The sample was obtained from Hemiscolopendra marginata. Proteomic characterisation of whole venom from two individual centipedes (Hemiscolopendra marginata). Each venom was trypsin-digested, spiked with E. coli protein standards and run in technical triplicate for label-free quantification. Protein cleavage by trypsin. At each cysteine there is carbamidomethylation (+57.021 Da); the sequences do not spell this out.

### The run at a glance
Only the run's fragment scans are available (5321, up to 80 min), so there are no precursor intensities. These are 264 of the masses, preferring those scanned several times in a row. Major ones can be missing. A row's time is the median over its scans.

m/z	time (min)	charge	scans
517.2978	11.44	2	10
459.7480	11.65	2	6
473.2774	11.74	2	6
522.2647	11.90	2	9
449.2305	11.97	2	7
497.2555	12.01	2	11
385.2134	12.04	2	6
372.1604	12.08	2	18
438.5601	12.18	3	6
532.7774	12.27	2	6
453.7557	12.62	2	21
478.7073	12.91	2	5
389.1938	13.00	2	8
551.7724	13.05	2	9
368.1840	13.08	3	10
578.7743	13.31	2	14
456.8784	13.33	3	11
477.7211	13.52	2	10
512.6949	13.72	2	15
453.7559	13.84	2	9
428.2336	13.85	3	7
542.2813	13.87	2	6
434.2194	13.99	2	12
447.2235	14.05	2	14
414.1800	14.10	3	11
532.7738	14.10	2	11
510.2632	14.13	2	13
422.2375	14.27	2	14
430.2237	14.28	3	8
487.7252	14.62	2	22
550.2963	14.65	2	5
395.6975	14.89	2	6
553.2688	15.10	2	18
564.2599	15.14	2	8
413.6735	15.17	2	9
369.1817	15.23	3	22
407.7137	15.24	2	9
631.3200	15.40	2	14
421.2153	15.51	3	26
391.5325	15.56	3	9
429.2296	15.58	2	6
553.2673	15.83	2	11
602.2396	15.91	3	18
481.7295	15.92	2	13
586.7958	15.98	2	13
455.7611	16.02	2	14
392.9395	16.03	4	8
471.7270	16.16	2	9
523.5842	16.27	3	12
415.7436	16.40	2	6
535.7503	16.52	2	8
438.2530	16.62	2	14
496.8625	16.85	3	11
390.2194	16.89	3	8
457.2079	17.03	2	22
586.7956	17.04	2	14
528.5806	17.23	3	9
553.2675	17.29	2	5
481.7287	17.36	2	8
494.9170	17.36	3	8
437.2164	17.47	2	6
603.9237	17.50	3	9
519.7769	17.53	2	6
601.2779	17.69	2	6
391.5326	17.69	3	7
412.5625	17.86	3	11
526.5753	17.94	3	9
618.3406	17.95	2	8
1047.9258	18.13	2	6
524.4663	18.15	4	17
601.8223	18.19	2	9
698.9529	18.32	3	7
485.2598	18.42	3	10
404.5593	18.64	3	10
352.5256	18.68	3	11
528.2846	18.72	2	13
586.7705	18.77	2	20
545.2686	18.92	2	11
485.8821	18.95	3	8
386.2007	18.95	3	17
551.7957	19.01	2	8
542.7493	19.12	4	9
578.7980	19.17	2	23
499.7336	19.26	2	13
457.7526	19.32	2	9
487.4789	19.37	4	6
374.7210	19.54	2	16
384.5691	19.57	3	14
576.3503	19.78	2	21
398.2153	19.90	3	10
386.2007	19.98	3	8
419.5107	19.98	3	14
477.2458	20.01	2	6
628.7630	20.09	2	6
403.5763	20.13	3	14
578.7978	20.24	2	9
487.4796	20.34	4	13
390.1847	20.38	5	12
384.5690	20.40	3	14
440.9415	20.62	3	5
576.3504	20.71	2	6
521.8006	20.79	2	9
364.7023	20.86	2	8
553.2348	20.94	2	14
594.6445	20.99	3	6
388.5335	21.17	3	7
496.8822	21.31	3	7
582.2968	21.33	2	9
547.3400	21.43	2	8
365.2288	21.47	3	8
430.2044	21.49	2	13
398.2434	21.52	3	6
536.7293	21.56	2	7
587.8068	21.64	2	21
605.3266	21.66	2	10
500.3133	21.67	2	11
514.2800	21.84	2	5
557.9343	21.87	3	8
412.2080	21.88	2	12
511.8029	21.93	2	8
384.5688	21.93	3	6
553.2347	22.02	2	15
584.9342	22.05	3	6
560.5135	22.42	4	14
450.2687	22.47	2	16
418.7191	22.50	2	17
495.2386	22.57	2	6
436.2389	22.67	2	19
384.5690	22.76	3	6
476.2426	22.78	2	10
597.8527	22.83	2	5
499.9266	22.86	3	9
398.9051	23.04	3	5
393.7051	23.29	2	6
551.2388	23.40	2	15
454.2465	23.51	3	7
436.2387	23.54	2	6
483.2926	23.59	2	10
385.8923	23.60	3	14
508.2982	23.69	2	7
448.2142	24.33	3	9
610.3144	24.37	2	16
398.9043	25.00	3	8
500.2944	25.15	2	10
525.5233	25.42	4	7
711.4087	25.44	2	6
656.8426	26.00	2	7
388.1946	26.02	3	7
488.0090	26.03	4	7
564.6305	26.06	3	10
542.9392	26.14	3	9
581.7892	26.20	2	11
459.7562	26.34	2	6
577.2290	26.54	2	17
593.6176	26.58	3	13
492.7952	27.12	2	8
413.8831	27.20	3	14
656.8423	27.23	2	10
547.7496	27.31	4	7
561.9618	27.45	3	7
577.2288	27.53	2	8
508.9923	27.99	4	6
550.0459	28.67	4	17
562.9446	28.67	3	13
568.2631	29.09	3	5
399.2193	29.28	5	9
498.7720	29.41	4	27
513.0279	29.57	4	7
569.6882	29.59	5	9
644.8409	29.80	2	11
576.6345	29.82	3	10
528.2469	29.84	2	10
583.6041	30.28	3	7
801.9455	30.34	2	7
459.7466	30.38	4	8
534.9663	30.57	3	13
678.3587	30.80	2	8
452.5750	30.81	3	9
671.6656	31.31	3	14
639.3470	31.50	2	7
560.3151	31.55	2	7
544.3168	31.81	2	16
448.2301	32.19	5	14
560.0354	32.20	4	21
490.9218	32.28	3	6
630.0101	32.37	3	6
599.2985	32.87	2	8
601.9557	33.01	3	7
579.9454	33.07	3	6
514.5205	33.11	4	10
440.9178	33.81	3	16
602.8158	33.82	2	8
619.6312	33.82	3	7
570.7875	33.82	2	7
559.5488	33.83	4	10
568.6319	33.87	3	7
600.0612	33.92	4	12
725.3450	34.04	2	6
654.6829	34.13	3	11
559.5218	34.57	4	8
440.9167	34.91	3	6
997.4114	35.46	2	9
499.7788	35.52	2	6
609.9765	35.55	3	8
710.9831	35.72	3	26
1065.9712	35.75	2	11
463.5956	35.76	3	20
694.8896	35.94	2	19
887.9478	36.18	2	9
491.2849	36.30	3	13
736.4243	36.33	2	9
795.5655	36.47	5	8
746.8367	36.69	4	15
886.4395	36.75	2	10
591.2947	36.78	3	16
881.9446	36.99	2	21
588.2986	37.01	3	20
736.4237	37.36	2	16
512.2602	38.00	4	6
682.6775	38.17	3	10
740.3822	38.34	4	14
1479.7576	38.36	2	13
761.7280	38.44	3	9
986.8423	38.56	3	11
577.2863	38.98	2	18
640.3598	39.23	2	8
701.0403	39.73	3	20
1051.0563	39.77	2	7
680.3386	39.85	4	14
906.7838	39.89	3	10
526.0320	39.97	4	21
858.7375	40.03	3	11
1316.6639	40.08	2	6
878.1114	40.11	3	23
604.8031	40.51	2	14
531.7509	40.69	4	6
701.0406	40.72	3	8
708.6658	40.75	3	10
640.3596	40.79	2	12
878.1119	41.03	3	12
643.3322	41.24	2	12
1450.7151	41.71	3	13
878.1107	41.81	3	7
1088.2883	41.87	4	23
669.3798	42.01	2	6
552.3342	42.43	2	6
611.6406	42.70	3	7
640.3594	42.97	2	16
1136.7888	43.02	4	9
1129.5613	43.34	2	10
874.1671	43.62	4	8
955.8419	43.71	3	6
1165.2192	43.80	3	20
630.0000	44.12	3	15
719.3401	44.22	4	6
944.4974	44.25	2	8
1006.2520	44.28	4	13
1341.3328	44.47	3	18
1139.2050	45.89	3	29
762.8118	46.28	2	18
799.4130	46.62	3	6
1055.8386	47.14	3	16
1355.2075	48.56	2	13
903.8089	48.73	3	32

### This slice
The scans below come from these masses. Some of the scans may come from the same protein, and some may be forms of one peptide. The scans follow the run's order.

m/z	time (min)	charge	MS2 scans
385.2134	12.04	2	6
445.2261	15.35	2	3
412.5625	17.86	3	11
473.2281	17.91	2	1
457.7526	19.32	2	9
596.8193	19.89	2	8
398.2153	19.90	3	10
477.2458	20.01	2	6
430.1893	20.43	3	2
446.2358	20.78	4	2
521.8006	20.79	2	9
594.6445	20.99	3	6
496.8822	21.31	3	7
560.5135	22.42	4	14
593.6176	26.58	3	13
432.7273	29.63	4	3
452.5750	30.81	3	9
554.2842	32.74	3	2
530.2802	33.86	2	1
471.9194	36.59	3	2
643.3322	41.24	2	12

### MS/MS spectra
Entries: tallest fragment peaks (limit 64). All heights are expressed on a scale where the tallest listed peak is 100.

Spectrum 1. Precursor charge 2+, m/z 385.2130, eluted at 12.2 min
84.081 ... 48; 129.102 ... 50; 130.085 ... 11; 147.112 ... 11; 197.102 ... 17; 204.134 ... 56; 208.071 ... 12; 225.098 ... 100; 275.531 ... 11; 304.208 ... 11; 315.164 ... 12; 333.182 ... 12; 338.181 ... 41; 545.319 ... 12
Ion assignments: 147.112 y1 +K, 204.134 y2 +G, 225.098 b2 +SH, 338.181 b3 +I, 129.102 y1-18, 130.085 y1-17, 315.164 y3-18, 197.102 a2, 84.081 imm K-17
Candidate: SHIVEGK (prob. 99%)

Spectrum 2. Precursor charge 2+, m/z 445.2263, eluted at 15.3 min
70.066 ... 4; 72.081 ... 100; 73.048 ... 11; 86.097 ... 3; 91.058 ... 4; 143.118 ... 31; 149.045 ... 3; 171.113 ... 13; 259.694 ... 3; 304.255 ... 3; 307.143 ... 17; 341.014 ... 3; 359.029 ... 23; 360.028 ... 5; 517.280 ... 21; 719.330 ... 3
Ion assignments: 307.143 y2 +CK, 517.280 y4 +PI, 719.330 y6 +SD, 171.113 b2 +VA, 143.118 a2, 70.066 imm P, 72.081 imm V, 86.097 imm L/I
Candidate: VASDPICK (prob. 90%)

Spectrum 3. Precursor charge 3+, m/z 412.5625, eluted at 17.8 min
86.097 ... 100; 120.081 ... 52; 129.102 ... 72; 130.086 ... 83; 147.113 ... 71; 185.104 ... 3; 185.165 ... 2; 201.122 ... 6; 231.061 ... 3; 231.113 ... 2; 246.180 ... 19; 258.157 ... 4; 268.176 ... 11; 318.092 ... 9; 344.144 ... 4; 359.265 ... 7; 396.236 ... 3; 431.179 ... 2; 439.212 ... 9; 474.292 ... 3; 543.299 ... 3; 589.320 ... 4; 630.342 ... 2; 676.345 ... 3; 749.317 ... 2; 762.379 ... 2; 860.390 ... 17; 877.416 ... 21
Ion assignments: 147.113 y1 +K, 246.180 y2 +V, 359.265 y3 +I, 474.292 y4 +D, 589.320 y5 +D, 676.345 y6 +S, 877.416 b7, 439.212 b7^2, 129.102 y1-18, 130.086 y1-17, 268.176 b2-17, 396.236 b3-17, 543.299 b4-17, 860.390 b7-17, 231.061 internal DD, 318.092 internal SDD, 344.144 internal DDI, 431.179 internal SDDI, 86.097 imm L/I, 120.081 imm F
Candidate: KRQFSDDIVK (prob. 99%)

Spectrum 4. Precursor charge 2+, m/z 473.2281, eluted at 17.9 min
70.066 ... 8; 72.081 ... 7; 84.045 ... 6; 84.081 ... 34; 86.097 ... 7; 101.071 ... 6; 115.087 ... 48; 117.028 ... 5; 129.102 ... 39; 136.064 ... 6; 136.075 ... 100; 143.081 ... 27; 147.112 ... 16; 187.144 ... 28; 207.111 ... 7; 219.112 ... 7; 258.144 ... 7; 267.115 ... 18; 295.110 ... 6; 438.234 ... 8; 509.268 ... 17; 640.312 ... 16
Ion assignments: 147.112 y1 +K, 438.234 y3 +YQ, 509.268 y4 +A, 640.312 y5 +M, 143.081 b2 +AA, 129.102 y1-18, 258.144 y2-17, 115.087 a2, 267.115 internal YM-28, 295.110 internal YM, 84.045 imm Q-17, 84.081 imm K-17, 101.071 imm Q, 136.075 imm Y
Candidate: AAYMAYQK (prob. 99%)

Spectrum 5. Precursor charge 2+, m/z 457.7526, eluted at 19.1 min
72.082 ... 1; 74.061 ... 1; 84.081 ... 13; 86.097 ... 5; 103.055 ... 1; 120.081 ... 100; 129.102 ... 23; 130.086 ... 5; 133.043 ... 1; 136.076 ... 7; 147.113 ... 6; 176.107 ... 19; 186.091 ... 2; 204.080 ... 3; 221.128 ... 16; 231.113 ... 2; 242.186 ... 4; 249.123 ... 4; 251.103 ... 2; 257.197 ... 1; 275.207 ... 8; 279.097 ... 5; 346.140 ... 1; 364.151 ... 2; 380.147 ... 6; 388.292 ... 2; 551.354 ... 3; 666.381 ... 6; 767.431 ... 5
Ion assignments: 147.113 y1 +K, 275.207 y2 +K, 388.292 y3 +L, 551.354 y4 +Y, 666.381 y5 +D, 767.431 y6 +T, 249.123 b2 +FT, 364.151 b3 +D, 129.102 y1-18, 130.086 y1-17, 257.197 y2-18, 231.113 b2-18, 346.140 b3-18, 221.128 a2, 242.186 internal LK, 251.103 internal DY-28, 279.097 internal DY, 380.147 internal TDY, 74.061 imm T, 84.081 imm K-17, 86.097 imm L/I, 120.081 imm F, 136.076 imm Y
Candidate: FTDYLKK (prob. 99%)

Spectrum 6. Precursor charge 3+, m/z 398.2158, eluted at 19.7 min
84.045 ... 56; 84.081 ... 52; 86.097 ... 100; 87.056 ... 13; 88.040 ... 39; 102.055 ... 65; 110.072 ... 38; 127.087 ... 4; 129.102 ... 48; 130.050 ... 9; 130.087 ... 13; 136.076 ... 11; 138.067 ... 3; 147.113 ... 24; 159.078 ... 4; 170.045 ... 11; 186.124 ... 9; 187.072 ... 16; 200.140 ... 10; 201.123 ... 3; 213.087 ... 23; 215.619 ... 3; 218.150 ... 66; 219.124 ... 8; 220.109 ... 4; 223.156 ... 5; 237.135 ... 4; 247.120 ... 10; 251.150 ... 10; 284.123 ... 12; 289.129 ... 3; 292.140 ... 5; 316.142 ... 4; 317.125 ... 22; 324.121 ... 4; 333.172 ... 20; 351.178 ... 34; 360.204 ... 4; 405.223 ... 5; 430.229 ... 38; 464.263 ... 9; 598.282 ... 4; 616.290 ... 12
Ion assignments: 147.113 y1 +K, 218.150 y2 +A, 430.229 y4 +PD, 215.619 y4^2, 616.290 y6 +GE, 360.204 y10^3, 351.178 b3 +NVH, 464.263 b4 +I, 129.102 y1-18, 130.087 y1-17, 200.140 y2-18, 201.123 y2-17, 598.282 y6-18, 87.056 a1, 186.124 a2, 159.078 internal GE-28, 187.072 internal GE, 213.087 internal PD, 223.156 internal HI-28, 237.135 internal VH, 251.150 internal HI, 284.123 internal GEP, 84.045 imm E-18, 84.081 imm K-17, 86.097 imm L/I, 88.040 imm D, 102.055 imm E, 110.072 imm H
Candidate: NVHIIGEPDAK (prob. 99%)

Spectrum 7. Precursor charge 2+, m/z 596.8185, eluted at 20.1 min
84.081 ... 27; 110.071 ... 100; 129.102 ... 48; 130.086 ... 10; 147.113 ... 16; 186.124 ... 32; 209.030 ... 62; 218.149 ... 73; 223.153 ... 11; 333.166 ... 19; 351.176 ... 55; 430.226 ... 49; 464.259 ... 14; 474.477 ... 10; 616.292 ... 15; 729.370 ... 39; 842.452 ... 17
The same neutral mass as scan 6, at another charge and at about the same time. Recurring here: that scan's b3, b4, y1, y2, y4 and y6.
Ion assignments: 147.113 y1 +K, 218.149 y2 +A, 430.226 y4 +PD, 616.292 y6 +GE, 729.370 y7 +I, 842.452 y8 +I, 351.176 b3 +NVH, 464.259 b4 +I, 129.102 y1-18, 130.086 y1-17, 333.166 b3-18, 186.124 a2, 84.081 imm K-17, 110.071 imm H
Candidate: NVHIIGEPDAK (prob. 99%)

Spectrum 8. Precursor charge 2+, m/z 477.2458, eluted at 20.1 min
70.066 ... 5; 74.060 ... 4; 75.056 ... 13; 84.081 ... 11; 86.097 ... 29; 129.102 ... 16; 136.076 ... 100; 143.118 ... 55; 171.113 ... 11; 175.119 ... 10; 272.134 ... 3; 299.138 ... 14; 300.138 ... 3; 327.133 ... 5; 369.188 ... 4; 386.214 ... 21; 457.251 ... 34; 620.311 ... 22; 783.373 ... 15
Ion assignments: 175.119 y1 +R, 386.214 y3 +PN, 457.251 y4 +A, 620.311 y5 +Y, 783.373 y6 +Y, 171.113 b2 +GI, 272.134 y2-17, 369.188 y3-17, 143.118 a2, 299.138 internal YY-28, 327.133 internal YY, 70.066 imm P, 86.097 imm L/I, 136.076 imm Y
Candidate: GIYYAPNR (prob. 99%)

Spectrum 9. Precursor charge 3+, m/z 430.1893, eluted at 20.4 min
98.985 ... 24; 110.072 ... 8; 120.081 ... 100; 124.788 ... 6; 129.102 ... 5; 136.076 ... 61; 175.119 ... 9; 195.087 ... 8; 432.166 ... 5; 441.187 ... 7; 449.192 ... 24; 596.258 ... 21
Ion assignments: 175.119 y1 +R, 449.192 y3 +NC, 596.258 y4 +F, 195.087 b2 +GH, 432.166 y3-17, 441.187 b4-18, 110.072 imm H, 120.081 imm F, 136.076 imm Y
Candidate: GHTYYAFNCR (prob. 90%)

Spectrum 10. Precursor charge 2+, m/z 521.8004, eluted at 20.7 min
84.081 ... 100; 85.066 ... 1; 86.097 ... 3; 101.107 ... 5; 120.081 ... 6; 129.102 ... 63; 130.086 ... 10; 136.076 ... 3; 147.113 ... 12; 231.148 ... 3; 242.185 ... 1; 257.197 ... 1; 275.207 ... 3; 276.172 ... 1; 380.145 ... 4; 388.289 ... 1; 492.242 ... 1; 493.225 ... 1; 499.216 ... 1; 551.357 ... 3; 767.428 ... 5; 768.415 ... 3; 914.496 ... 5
Relative to scan 5, the neutral mass is about 128.10 Da heavier. The peaks in common include scan 5's y1, y2, y3, y4 and y6. Moved by the same mass: that scan's b3 to 492.242 (b4 here).
Ion assignments: 147.113 y1 +K, 275.207 y2 +K, 388.289 y3 +L, 551.357 y4 +Y, 767.428 y6 +TD, 914.496 y7 +F, 276.172 b2 +KF, 492.242 b4 +TD, 129.102 y1-18, 130.086 y1-17, 257.197 y2-18, 101.107 a1, 380.145 internal TDY, 493.225 internal TDYL, 84.081 imm K-17, 86.097 imm L/I, 120.081 imm F, 136.076 imm Y
Candidate: KFTDYLKK (prob. 99%)

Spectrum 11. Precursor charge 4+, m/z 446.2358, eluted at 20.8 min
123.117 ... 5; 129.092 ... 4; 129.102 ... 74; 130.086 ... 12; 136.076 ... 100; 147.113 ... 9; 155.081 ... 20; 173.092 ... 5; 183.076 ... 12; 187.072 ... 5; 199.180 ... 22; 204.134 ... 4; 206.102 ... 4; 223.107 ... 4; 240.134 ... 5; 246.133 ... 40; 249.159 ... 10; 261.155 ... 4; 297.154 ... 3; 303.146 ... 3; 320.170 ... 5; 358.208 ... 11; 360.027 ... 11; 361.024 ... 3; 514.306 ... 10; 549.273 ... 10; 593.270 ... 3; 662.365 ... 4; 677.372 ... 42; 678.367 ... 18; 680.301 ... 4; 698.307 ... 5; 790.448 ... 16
Ion assignments: 147.113 y1 +K, 204.134 y2 +G, 261.155 y3 +G, 358.208 y4 +P, 514.306 y5 +R, 677.372 y6 +Y, 790.448 y7 +I, 129.102 y1-18, 130.086 y1-17, 183.076 b2-18, 698.307 b7-18, 173.092 a2, 155.081 internal PG, 187.072 internal GE, 320.170 internal YR, 136.076 imm Y
Candidate: EAGEKNSYIIYRPGGK (prob. 90%)

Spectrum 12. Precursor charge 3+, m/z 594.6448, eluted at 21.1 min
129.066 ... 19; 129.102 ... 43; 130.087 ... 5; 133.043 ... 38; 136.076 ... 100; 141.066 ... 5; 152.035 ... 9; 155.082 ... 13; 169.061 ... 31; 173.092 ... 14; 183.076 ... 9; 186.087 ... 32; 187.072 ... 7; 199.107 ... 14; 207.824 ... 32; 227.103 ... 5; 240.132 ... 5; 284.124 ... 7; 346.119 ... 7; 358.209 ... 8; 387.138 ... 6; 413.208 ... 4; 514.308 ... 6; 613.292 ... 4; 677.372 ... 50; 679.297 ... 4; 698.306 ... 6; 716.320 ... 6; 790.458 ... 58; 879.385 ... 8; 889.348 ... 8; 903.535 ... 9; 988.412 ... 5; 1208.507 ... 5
Same neutral mass as scan 11, at another charge and at about the same time. Shared peaks include that scan's y4, y5, y6 and y7.
Ion assignments: 358.209 y4, 514.308 y5 +R, 677.372 y6 +Y, 790.458 y7 +I, 903.535 y8 +I, 716.320 b7, 879.385 b8 +Y, 129.102 y1-18, 130.087 y1-17, 183.076 b2-18, 698.306 b7-18, 173.092 a2, 129.066 internal AG, 155.082 internal PG, 169.061 internal GE-18, 187.072 internal GE, 136.076 imm Y
Candidate: EAGEKNSYIIYRPGGK (prob. 90%)

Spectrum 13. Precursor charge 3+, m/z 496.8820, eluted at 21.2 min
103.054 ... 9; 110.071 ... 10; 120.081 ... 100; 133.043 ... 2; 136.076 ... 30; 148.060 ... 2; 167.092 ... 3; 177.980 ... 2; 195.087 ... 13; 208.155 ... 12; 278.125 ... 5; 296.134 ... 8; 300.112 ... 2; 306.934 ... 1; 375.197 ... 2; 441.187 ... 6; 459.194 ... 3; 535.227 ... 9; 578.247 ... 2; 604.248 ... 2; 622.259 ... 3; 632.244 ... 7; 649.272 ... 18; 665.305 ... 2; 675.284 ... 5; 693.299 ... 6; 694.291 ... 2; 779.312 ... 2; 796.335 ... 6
Against scan 9, this peptide measures about 200.08 Da heavier. The peaks in common include that scan's b2. Shifted by that mass: that scan's y1 to 375.197 (y3 here), y3 to 649.272 (y5 here), y4 to 796.335 (y6 here).
Ion assignments: 148.060 y1 +E, 375.197 y3 +RA, 535.227 y4 +C, 649.272 y5 +N, 796.335 y6 +F, 195.087 b2 +GH, 296.134 b3 +T, 459.194 b4 +Y, 622.259 b5 +Y, 693.299 b6 +A, 632.244 y5-17, 779.312 y6-17, 278.125 b3-18, 441.187 b4-18, 604.248 b5-18, 675.284 b6-18, 167.092 a2, 665.305 a6, 578.247 internal FNCR, 110.071 imm H, 120.081 imm F, 133.043 imm C(cam), 136.076 imm Y
Candidate: GHTYYAFNCRAE (prob. 99%)

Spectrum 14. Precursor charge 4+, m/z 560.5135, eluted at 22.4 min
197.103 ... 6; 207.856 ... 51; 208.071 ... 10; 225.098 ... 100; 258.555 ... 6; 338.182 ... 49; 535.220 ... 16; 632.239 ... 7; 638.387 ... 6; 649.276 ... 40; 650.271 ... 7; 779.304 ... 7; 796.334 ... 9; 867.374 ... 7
Against scan 13, this peptide measures about 750.40 Da heavier. Shared peaks include scan 13's y4, y5 and y6.
Ion assignments: 535.220 y4, 649.276 y5 +N, 796.334 y6 +F, 867.374 y7 +A, 225.098 b2 +SH, 338.182 b3 +I, 632.239 y5-17, 779.304 y6-17, 197.103 a2
Candidate: SHIVEGKGHTYYAFNCRAE (prob. 90%)

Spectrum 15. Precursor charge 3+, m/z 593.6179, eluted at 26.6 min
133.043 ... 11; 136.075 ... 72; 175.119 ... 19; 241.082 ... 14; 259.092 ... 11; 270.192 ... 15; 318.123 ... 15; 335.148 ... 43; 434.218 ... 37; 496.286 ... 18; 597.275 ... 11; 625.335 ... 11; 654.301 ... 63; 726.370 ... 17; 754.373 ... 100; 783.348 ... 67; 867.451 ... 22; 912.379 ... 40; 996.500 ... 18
Ion assignments: 175.119 y1 +R, 335.148 y2 +C, 434.218 y3 +V, 597.275 y4 +Y, 654.301 y5 +G, 783.348 y6 +E, 912.379 y7 +E, 270.192 b2 +RI, 496.286 b4 +PE, 625.335 b5 +E, 754.373 b6 +E, 867.451 b7 +L, 996.500 b8 +E, 318.123 y2-17, 241.082 internal EE-18, 259.092 internal EE, 133.043 imm C(cam), 136.075 imm Y
Candidate: RIPEEELEEGYVCR (prob. 99%)

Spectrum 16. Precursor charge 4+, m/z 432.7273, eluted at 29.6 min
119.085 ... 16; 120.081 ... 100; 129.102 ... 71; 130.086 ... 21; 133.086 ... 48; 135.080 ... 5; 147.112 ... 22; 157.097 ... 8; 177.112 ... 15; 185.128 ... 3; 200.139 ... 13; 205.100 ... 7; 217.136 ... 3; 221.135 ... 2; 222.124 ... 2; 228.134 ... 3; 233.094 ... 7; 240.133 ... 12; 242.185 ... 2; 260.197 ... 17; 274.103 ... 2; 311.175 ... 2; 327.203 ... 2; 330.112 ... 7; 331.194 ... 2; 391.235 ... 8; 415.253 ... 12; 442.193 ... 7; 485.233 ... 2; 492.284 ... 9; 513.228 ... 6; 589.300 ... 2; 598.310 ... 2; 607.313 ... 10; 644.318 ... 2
Ion assignments: 147.112 y1 +K, 260.197 y2 +L, 391.235 y3 +M, 492.284 y4 +T, 607.313 y5 +D, 644.318 b6, 129.102 y1-18, 130.086 y1-17, 242.185 y2-18, 589.300 y5-18, 240.133 b2-18, 442.193 b4-18, 513.228 b5-18, 185.128 internal AI, 205.100 internal TM-28, 233.094 internal TM, 274.103 internal SDA, 331.194 internal KTT, 120.081 imm F
Candidate: EKSDAIKTTFDTMLK (prob. 90%)

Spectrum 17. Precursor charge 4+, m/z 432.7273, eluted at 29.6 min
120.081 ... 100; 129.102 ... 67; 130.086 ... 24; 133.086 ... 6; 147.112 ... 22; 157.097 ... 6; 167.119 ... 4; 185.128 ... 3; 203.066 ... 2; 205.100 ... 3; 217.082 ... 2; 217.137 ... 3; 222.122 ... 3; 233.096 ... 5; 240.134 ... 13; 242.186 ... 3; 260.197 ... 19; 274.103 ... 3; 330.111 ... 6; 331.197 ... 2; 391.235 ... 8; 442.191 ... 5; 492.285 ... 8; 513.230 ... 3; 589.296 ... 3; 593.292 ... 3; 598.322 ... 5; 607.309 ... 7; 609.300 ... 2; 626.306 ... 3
Same precursor as scan 16 and at about the same time. Recurring here: that scan's y1, y2, y3, y4 and y5.
Ion assignments: 147.112 y1 +K, 260.197 y2 +L, 391.235 y3 +M, 492.285 y4 +T, 607.309 y5 +D, 129.102 y1-18, 130.086 y1-17, 242.186 y2-18, 589.296 y5-18, 240.134 b2-18, 442.191 b4-18, 513.230 b5-18, 626.306 b6-18, 185.128 internal AI, 203.066 internal SD, 205.100 internal TM-28, 217.082 internal DT, 233.096 internal TM, 274.103 internal SDA, 331.197 internal KTT, 120.081 imm F
Candidate: EKSDAIKTTFDTMLK (prob. 90%)

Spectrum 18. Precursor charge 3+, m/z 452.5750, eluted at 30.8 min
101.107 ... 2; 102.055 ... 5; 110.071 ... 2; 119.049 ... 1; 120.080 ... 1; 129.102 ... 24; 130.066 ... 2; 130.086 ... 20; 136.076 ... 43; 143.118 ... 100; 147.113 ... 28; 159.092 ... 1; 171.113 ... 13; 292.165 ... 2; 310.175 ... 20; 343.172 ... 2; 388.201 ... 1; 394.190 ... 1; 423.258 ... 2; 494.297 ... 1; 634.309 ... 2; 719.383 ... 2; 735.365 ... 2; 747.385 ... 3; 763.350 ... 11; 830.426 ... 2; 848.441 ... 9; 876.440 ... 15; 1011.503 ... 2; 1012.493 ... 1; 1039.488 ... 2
Ion assignments: 147.113 y1 +K, 310.175 y2 +Y, 423.258 y3 +I, 494.297 y4 +A, 171.113 b2 +GL, 129.102 y1-18, 130.086 y1-17, 292.165 y2-18, 143.118 a2, 343.172 internal EGR, 101.107 imm K, 102.055 imm E, 136.076 imm Y, 159.092 imm W
Candidate: GLEGRWYAIYK (prob. 99%)

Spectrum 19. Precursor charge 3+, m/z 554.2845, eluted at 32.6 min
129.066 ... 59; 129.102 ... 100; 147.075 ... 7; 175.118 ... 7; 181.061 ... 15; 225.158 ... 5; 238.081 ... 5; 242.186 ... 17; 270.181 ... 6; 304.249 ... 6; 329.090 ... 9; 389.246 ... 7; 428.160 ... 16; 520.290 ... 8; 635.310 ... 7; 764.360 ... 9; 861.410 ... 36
Ion assignments: 175.118 y1 +R, 389.246 y3 +TI, 520.290 y4 +M, 635.310 y5 +D, 764.360 y6 +E, 861.410 y7 +P, 329.090 b3-18, 428.160 b4-18, 270.181 internal GVI
Candidate: ECGVIKLPEDMTIR (prob. 90%)

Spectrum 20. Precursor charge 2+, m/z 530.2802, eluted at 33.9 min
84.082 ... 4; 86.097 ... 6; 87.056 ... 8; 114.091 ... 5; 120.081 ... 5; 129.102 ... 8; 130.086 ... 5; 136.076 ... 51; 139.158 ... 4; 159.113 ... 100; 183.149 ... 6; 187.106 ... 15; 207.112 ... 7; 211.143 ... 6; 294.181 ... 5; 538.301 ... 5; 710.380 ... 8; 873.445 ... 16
Ion assignments: 294.181 y2 +FK, 538.301 y4 +LM, 710.380 y6 +AT, 873.445 y7 +Y, 187.106 b2 +SV, 129.102 y1-18, 130.086 y1-17, 159.113 a2, 86.097 imm L/I, 120.081 imm F, 136.076 imm Y
Candidate: SVYATLMFK (prob. 99%)

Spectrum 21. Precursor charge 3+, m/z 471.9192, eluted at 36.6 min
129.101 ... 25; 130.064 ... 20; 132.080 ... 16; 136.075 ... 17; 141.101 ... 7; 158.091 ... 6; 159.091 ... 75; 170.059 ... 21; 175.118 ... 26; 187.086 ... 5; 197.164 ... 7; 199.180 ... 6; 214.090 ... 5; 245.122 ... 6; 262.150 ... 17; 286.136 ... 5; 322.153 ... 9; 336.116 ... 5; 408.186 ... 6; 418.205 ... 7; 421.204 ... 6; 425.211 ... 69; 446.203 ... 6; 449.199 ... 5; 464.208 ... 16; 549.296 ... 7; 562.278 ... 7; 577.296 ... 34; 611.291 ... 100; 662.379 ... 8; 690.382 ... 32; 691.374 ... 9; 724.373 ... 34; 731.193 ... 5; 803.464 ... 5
Ion assignments: 175.118 y1 +R, 262.150 y2 +S, 425.211 y3 +Y, 611.291 y4 +W, 724.373 y5 +I, 464.208 b4, 577.296 b5 +I, 690.382 b6 +L, 803.464 b7 +I, 158.091 y1-17, 245.122 y2-17, 408.186 y3-17, 446.203 b4-18, 286.136 internal GDI, 336.116 internal YGD, 449.199 internal YGDI, 136.075 imm Y, 159.091 imm W
Candidate: KYGDILIWYSR (prob. 90%)

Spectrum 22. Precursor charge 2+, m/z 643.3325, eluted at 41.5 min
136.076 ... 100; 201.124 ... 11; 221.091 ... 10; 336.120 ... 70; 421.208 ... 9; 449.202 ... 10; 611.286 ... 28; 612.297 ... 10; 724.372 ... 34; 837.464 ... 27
Against scan 21, this peptide measures about 128.09 Da lighter. The peaks in common include scan 21's y4 and y5. Shifted by that mass: scan 21's b4 to 336.120 (b3 here), b5 to 449.202 (b4 here).
Ion assignments: 611.286 y4, 724.372 y5 +I, 837.464 y6 +L, 221.091 b2 +YG, 336.120 b3 +D, 449.202 b4 +I, 421.208 a4, 136.076 imm Y
Candidate: YGDILIWYSR (prob. 99%)

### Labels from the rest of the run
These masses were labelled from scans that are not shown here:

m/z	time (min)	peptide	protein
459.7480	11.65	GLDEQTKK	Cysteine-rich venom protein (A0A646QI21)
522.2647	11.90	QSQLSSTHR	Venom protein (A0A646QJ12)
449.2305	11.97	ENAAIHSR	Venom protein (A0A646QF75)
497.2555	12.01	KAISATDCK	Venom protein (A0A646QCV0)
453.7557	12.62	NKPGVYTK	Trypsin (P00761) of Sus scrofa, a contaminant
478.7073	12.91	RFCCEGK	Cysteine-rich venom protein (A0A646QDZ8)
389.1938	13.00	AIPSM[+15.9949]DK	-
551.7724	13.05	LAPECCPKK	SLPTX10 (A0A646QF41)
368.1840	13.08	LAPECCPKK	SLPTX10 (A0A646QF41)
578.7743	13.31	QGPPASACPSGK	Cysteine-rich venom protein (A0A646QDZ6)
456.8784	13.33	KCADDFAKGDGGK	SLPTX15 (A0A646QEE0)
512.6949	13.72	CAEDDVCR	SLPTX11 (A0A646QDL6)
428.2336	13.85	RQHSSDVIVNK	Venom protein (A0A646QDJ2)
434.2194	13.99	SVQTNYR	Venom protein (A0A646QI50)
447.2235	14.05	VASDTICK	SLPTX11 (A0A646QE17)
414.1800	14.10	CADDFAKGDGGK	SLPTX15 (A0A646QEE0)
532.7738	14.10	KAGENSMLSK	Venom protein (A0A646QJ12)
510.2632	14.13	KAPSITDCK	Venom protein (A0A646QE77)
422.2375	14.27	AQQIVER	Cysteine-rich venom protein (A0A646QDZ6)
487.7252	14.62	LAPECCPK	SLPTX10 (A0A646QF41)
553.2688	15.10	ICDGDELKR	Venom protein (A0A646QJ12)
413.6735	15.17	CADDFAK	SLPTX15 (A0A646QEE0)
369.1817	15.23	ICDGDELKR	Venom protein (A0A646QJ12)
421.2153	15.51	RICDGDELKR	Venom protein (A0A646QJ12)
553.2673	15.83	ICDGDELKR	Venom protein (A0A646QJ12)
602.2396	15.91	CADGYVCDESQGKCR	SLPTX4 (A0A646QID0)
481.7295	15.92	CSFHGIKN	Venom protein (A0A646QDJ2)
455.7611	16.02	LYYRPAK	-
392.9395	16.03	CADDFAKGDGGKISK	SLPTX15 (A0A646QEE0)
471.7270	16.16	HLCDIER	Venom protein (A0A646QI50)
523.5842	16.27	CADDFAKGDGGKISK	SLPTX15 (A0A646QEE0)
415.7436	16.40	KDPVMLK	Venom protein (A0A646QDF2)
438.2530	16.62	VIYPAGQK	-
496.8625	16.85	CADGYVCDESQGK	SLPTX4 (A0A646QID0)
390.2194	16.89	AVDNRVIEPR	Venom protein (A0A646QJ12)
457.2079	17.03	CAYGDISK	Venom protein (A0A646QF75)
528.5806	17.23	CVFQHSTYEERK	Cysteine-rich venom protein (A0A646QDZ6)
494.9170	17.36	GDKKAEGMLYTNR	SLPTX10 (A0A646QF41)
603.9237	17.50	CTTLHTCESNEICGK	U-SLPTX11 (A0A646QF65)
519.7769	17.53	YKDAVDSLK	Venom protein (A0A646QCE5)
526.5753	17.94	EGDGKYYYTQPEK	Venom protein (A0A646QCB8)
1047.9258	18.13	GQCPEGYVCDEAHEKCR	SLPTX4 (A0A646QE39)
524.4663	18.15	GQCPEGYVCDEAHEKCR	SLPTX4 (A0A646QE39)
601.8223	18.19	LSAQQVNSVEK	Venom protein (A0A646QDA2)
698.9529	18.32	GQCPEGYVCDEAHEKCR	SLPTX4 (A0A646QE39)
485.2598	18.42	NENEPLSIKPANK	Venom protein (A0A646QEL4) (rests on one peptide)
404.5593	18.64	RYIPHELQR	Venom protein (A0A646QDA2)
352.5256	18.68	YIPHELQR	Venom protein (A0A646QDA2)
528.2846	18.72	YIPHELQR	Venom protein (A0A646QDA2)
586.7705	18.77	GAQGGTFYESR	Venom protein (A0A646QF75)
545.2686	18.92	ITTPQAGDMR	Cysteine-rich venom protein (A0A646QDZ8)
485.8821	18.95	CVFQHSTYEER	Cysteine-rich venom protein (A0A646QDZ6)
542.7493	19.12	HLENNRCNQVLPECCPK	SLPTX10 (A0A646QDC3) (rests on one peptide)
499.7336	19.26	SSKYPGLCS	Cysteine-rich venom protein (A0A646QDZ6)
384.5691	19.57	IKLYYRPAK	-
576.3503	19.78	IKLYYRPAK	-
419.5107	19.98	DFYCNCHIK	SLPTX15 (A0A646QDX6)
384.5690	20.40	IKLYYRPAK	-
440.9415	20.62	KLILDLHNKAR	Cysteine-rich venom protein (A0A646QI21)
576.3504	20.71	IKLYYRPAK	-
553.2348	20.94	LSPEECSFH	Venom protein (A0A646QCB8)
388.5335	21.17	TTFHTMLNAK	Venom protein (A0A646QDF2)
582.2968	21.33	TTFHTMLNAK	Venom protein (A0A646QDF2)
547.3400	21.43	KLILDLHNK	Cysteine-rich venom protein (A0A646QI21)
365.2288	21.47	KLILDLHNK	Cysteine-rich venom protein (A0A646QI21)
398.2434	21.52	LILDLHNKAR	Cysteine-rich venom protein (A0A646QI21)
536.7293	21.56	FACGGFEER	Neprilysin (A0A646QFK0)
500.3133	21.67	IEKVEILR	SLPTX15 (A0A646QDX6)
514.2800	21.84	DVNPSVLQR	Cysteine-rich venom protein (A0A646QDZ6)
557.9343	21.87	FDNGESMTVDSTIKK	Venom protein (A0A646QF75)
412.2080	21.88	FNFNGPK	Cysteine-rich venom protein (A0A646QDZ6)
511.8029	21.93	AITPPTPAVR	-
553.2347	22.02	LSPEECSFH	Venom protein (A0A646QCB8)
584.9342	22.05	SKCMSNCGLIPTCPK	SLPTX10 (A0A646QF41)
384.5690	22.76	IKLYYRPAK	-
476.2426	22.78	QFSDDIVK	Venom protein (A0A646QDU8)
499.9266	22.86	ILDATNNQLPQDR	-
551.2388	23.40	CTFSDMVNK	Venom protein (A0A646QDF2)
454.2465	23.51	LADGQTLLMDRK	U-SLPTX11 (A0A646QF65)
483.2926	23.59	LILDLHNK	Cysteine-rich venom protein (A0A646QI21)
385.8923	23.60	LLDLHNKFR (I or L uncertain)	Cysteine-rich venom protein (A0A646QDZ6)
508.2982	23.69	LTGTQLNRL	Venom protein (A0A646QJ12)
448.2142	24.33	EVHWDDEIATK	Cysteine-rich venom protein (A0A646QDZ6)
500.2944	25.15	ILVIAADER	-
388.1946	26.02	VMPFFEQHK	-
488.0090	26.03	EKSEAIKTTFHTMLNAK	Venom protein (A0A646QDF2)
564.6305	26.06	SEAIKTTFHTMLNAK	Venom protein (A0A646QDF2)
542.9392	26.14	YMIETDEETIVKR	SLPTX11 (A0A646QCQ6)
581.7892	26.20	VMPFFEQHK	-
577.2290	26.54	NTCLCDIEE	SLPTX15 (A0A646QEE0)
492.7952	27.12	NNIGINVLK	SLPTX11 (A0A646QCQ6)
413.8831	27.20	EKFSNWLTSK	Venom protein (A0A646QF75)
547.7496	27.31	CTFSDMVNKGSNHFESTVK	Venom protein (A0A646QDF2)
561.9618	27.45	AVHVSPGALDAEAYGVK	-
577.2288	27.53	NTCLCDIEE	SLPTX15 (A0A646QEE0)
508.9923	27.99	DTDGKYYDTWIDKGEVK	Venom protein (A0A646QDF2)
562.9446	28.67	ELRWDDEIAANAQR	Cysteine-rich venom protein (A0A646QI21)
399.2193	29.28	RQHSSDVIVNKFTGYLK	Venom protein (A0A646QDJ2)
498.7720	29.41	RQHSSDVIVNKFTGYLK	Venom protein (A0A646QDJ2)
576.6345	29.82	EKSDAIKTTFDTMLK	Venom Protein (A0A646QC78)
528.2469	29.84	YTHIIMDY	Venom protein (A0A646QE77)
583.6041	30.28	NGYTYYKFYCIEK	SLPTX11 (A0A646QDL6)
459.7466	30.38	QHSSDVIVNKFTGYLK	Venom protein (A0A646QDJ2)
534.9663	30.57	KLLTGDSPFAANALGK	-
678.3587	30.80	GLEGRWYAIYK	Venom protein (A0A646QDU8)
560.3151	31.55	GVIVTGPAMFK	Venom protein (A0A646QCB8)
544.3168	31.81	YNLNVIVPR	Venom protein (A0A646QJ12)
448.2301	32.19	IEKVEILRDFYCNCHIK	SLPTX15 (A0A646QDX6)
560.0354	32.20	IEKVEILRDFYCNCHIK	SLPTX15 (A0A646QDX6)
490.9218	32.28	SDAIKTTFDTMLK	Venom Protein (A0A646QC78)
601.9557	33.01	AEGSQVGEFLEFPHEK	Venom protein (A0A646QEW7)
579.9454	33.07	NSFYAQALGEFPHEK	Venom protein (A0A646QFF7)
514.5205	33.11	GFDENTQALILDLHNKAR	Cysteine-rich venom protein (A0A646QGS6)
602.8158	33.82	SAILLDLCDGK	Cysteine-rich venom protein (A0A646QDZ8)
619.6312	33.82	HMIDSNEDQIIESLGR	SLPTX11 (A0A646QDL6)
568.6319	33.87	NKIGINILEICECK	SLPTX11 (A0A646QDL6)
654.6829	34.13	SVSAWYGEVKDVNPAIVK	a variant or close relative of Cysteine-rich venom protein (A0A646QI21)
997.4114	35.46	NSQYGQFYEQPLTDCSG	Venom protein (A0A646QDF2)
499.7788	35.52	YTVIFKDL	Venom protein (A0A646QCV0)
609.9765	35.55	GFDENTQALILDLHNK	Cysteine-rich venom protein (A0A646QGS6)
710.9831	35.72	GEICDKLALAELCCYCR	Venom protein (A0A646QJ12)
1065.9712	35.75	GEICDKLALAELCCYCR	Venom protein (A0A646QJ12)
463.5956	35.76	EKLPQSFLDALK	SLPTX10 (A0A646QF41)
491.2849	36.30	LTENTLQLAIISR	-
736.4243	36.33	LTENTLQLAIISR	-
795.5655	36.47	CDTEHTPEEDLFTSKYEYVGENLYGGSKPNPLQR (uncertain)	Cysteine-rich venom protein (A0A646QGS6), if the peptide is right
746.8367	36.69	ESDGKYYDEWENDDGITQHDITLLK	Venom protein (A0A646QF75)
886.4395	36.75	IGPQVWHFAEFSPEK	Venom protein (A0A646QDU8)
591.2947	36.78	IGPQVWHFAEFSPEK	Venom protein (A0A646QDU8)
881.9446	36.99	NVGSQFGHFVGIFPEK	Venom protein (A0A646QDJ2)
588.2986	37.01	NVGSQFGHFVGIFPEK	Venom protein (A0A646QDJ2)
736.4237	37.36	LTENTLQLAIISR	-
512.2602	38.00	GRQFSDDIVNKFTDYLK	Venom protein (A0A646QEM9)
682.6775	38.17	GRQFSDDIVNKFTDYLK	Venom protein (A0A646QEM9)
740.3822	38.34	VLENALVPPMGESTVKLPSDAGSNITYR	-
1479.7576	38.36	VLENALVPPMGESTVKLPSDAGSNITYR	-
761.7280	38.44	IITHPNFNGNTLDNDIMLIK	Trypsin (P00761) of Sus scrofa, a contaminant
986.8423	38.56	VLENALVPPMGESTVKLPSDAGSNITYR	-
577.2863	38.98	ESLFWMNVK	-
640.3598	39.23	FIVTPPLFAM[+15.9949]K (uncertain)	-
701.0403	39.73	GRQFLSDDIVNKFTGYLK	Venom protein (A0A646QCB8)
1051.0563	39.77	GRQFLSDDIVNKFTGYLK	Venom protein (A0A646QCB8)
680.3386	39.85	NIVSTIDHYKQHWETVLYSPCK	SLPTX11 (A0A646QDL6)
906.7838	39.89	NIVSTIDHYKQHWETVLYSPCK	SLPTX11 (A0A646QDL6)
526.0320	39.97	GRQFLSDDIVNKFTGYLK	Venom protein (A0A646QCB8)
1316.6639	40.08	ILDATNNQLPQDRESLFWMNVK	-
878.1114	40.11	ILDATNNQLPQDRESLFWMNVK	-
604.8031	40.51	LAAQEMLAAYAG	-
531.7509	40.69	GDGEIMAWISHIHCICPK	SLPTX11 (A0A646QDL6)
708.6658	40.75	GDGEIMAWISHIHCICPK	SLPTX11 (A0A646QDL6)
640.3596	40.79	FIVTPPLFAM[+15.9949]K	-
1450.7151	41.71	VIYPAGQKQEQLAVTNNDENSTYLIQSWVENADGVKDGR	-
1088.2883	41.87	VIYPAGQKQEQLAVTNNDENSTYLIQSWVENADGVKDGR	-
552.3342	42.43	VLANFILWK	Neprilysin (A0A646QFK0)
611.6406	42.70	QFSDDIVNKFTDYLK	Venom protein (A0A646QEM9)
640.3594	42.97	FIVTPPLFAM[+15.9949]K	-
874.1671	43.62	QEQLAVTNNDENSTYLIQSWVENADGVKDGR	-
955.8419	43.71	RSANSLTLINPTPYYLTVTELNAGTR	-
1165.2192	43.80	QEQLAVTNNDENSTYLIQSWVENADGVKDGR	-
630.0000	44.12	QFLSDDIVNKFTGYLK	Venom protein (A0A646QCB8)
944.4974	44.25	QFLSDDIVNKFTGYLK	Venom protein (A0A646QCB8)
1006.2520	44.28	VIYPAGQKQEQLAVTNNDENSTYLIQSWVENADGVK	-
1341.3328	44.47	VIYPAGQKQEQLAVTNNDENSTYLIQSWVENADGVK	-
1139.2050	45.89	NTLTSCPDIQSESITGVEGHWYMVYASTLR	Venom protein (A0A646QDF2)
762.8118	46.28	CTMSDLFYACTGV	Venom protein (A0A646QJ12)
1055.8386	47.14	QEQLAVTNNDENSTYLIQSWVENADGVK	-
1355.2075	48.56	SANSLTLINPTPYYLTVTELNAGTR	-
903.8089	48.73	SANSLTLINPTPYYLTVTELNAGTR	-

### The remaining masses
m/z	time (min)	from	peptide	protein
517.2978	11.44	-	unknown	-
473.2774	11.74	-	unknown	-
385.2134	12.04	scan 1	SHIVEGK	SLPTX11 (A0A646QCQ6)
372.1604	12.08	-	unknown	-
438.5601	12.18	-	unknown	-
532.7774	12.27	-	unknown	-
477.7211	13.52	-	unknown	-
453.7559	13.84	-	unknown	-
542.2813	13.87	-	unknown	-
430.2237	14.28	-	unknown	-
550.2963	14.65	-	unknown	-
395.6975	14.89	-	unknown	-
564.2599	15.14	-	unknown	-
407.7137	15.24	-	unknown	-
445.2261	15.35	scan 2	VASDPICK	U-SLPTX11 (A0A646QF65)
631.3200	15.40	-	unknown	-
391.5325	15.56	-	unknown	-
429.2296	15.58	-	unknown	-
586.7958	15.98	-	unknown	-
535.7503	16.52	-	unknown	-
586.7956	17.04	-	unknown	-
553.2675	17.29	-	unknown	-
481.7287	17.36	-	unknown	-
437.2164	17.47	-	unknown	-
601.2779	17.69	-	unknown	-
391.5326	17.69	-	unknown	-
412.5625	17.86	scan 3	KRQFSDDIVK	Venom protein (A0A646QDU8)
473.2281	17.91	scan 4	AAYMAYQK	Neprilysin (A0A646QID6)
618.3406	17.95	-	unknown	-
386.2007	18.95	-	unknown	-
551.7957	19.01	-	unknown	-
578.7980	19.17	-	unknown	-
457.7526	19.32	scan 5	FTDYLKK	Venom protein (A0A646QDU8)
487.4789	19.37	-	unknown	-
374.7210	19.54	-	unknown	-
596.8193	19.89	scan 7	NVHIIGEPDAK	Venom protein (A0A646QCE5)
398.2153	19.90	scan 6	NVHIIGEPDAK	Venom protein (A0A646QCE5)
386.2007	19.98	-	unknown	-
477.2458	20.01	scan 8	GIYYAPNR	Neprilysin (A0A646QID6)
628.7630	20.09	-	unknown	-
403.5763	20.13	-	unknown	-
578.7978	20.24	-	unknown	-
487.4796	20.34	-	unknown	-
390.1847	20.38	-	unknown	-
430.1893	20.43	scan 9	GHTYYAFNCR	SLPTX11 (A0A646QCQ6)
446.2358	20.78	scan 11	EAGEKNSYIIYRPGGK	Venom protein (A0A646QDU8)
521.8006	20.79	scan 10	KFTDYLKK	Venom protein (A0A646QDU8)
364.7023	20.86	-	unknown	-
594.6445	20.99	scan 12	EAGEKNSYIIYRPGGK	Venom protein (A0A646QDU8)
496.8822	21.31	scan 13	GHTYYAFNCRAE	SLPTX11 (A0A646QCQ6)
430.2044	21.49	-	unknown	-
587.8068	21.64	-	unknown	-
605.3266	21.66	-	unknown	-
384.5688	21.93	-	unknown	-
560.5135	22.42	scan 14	SHIVEGKGHTYYAFNCRAE	SLPTX11 (A0A646QCQ6)
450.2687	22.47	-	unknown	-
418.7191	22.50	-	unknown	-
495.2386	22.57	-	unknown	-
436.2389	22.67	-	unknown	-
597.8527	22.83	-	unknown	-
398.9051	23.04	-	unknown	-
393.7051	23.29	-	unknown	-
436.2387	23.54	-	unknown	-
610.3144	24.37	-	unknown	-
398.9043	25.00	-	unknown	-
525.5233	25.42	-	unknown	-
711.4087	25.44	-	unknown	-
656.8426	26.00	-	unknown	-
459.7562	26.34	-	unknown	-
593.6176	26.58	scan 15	RIPEEELEEGYVCR	Venom protein (A0A646QCE5)
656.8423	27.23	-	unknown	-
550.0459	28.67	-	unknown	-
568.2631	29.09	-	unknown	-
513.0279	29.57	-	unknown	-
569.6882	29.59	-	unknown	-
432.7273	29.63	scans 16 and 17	EKSDAIKTTFDTMLK	Venom Protein (A0A646QC78)
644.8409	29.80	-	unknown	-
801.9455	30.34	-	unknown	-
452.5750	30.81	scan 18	GLEGRWYAIYK	Venom protein (A0A646QDU8)
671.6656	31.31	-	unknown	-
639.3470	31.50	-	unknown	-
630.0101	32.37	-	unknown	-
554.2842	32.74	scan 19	ECGVIKLPEDMTIR	Venom protein (A0A646QCE5)
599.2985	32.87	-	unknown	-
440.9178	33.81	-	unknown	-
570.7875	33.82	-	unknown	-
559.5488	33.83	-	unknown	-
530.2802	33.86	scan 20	SVYATLMFK	Venom protein (A0A646QDU8)
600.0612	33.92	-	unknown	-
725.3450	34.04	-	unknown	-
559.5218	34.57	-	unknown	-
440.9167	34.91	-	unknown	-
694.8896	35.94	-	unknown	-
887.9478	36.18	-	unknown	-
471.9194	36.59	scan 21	KYGDILIWYSR	SLPTX11 (A0A646QCQ6)
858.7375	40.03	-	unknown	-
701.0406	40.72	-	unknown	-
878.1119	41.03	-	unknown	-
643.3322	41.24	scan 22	YGDILIWYSR	SLPTX11 (A0A646QCQ6)
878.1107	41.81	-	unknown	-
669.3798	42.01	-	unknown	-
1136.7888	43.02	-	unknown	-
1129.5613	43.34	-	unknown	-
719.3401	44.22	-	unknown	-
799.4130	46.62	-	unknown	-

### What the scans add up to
- Scans 1, 9, 13, 14, 21 and 22: 6 peptides of SLPTX11 (A0A646QCQ6, Hemiscolopendra marginata). These scans cover residues 127-137 and 217-235 of its 235 residues.
- Scans 3, 5, 10, 11, 12, 18 and 20: 6 peptides of Venom protein (A0A646QDU8, Hemiscolopendra marginata). These scans cover residues 35-45, 89-113 and 142-159 of its 178 residues.
- Scans 4 and 8: 2 peptides of Neprilysin (A0A646QID6, Hemiscolopendra marginata). These scans cover residues 525-532 and 616-623 of its 710 residues.
- Scans 6, 7, 15 and 19: 3 peptides of Venom protein (A0A646QCE5, Hemiscolopendra marginata). These scans cover residues 39-49, 271-284 and 341-354 of its 372 residues.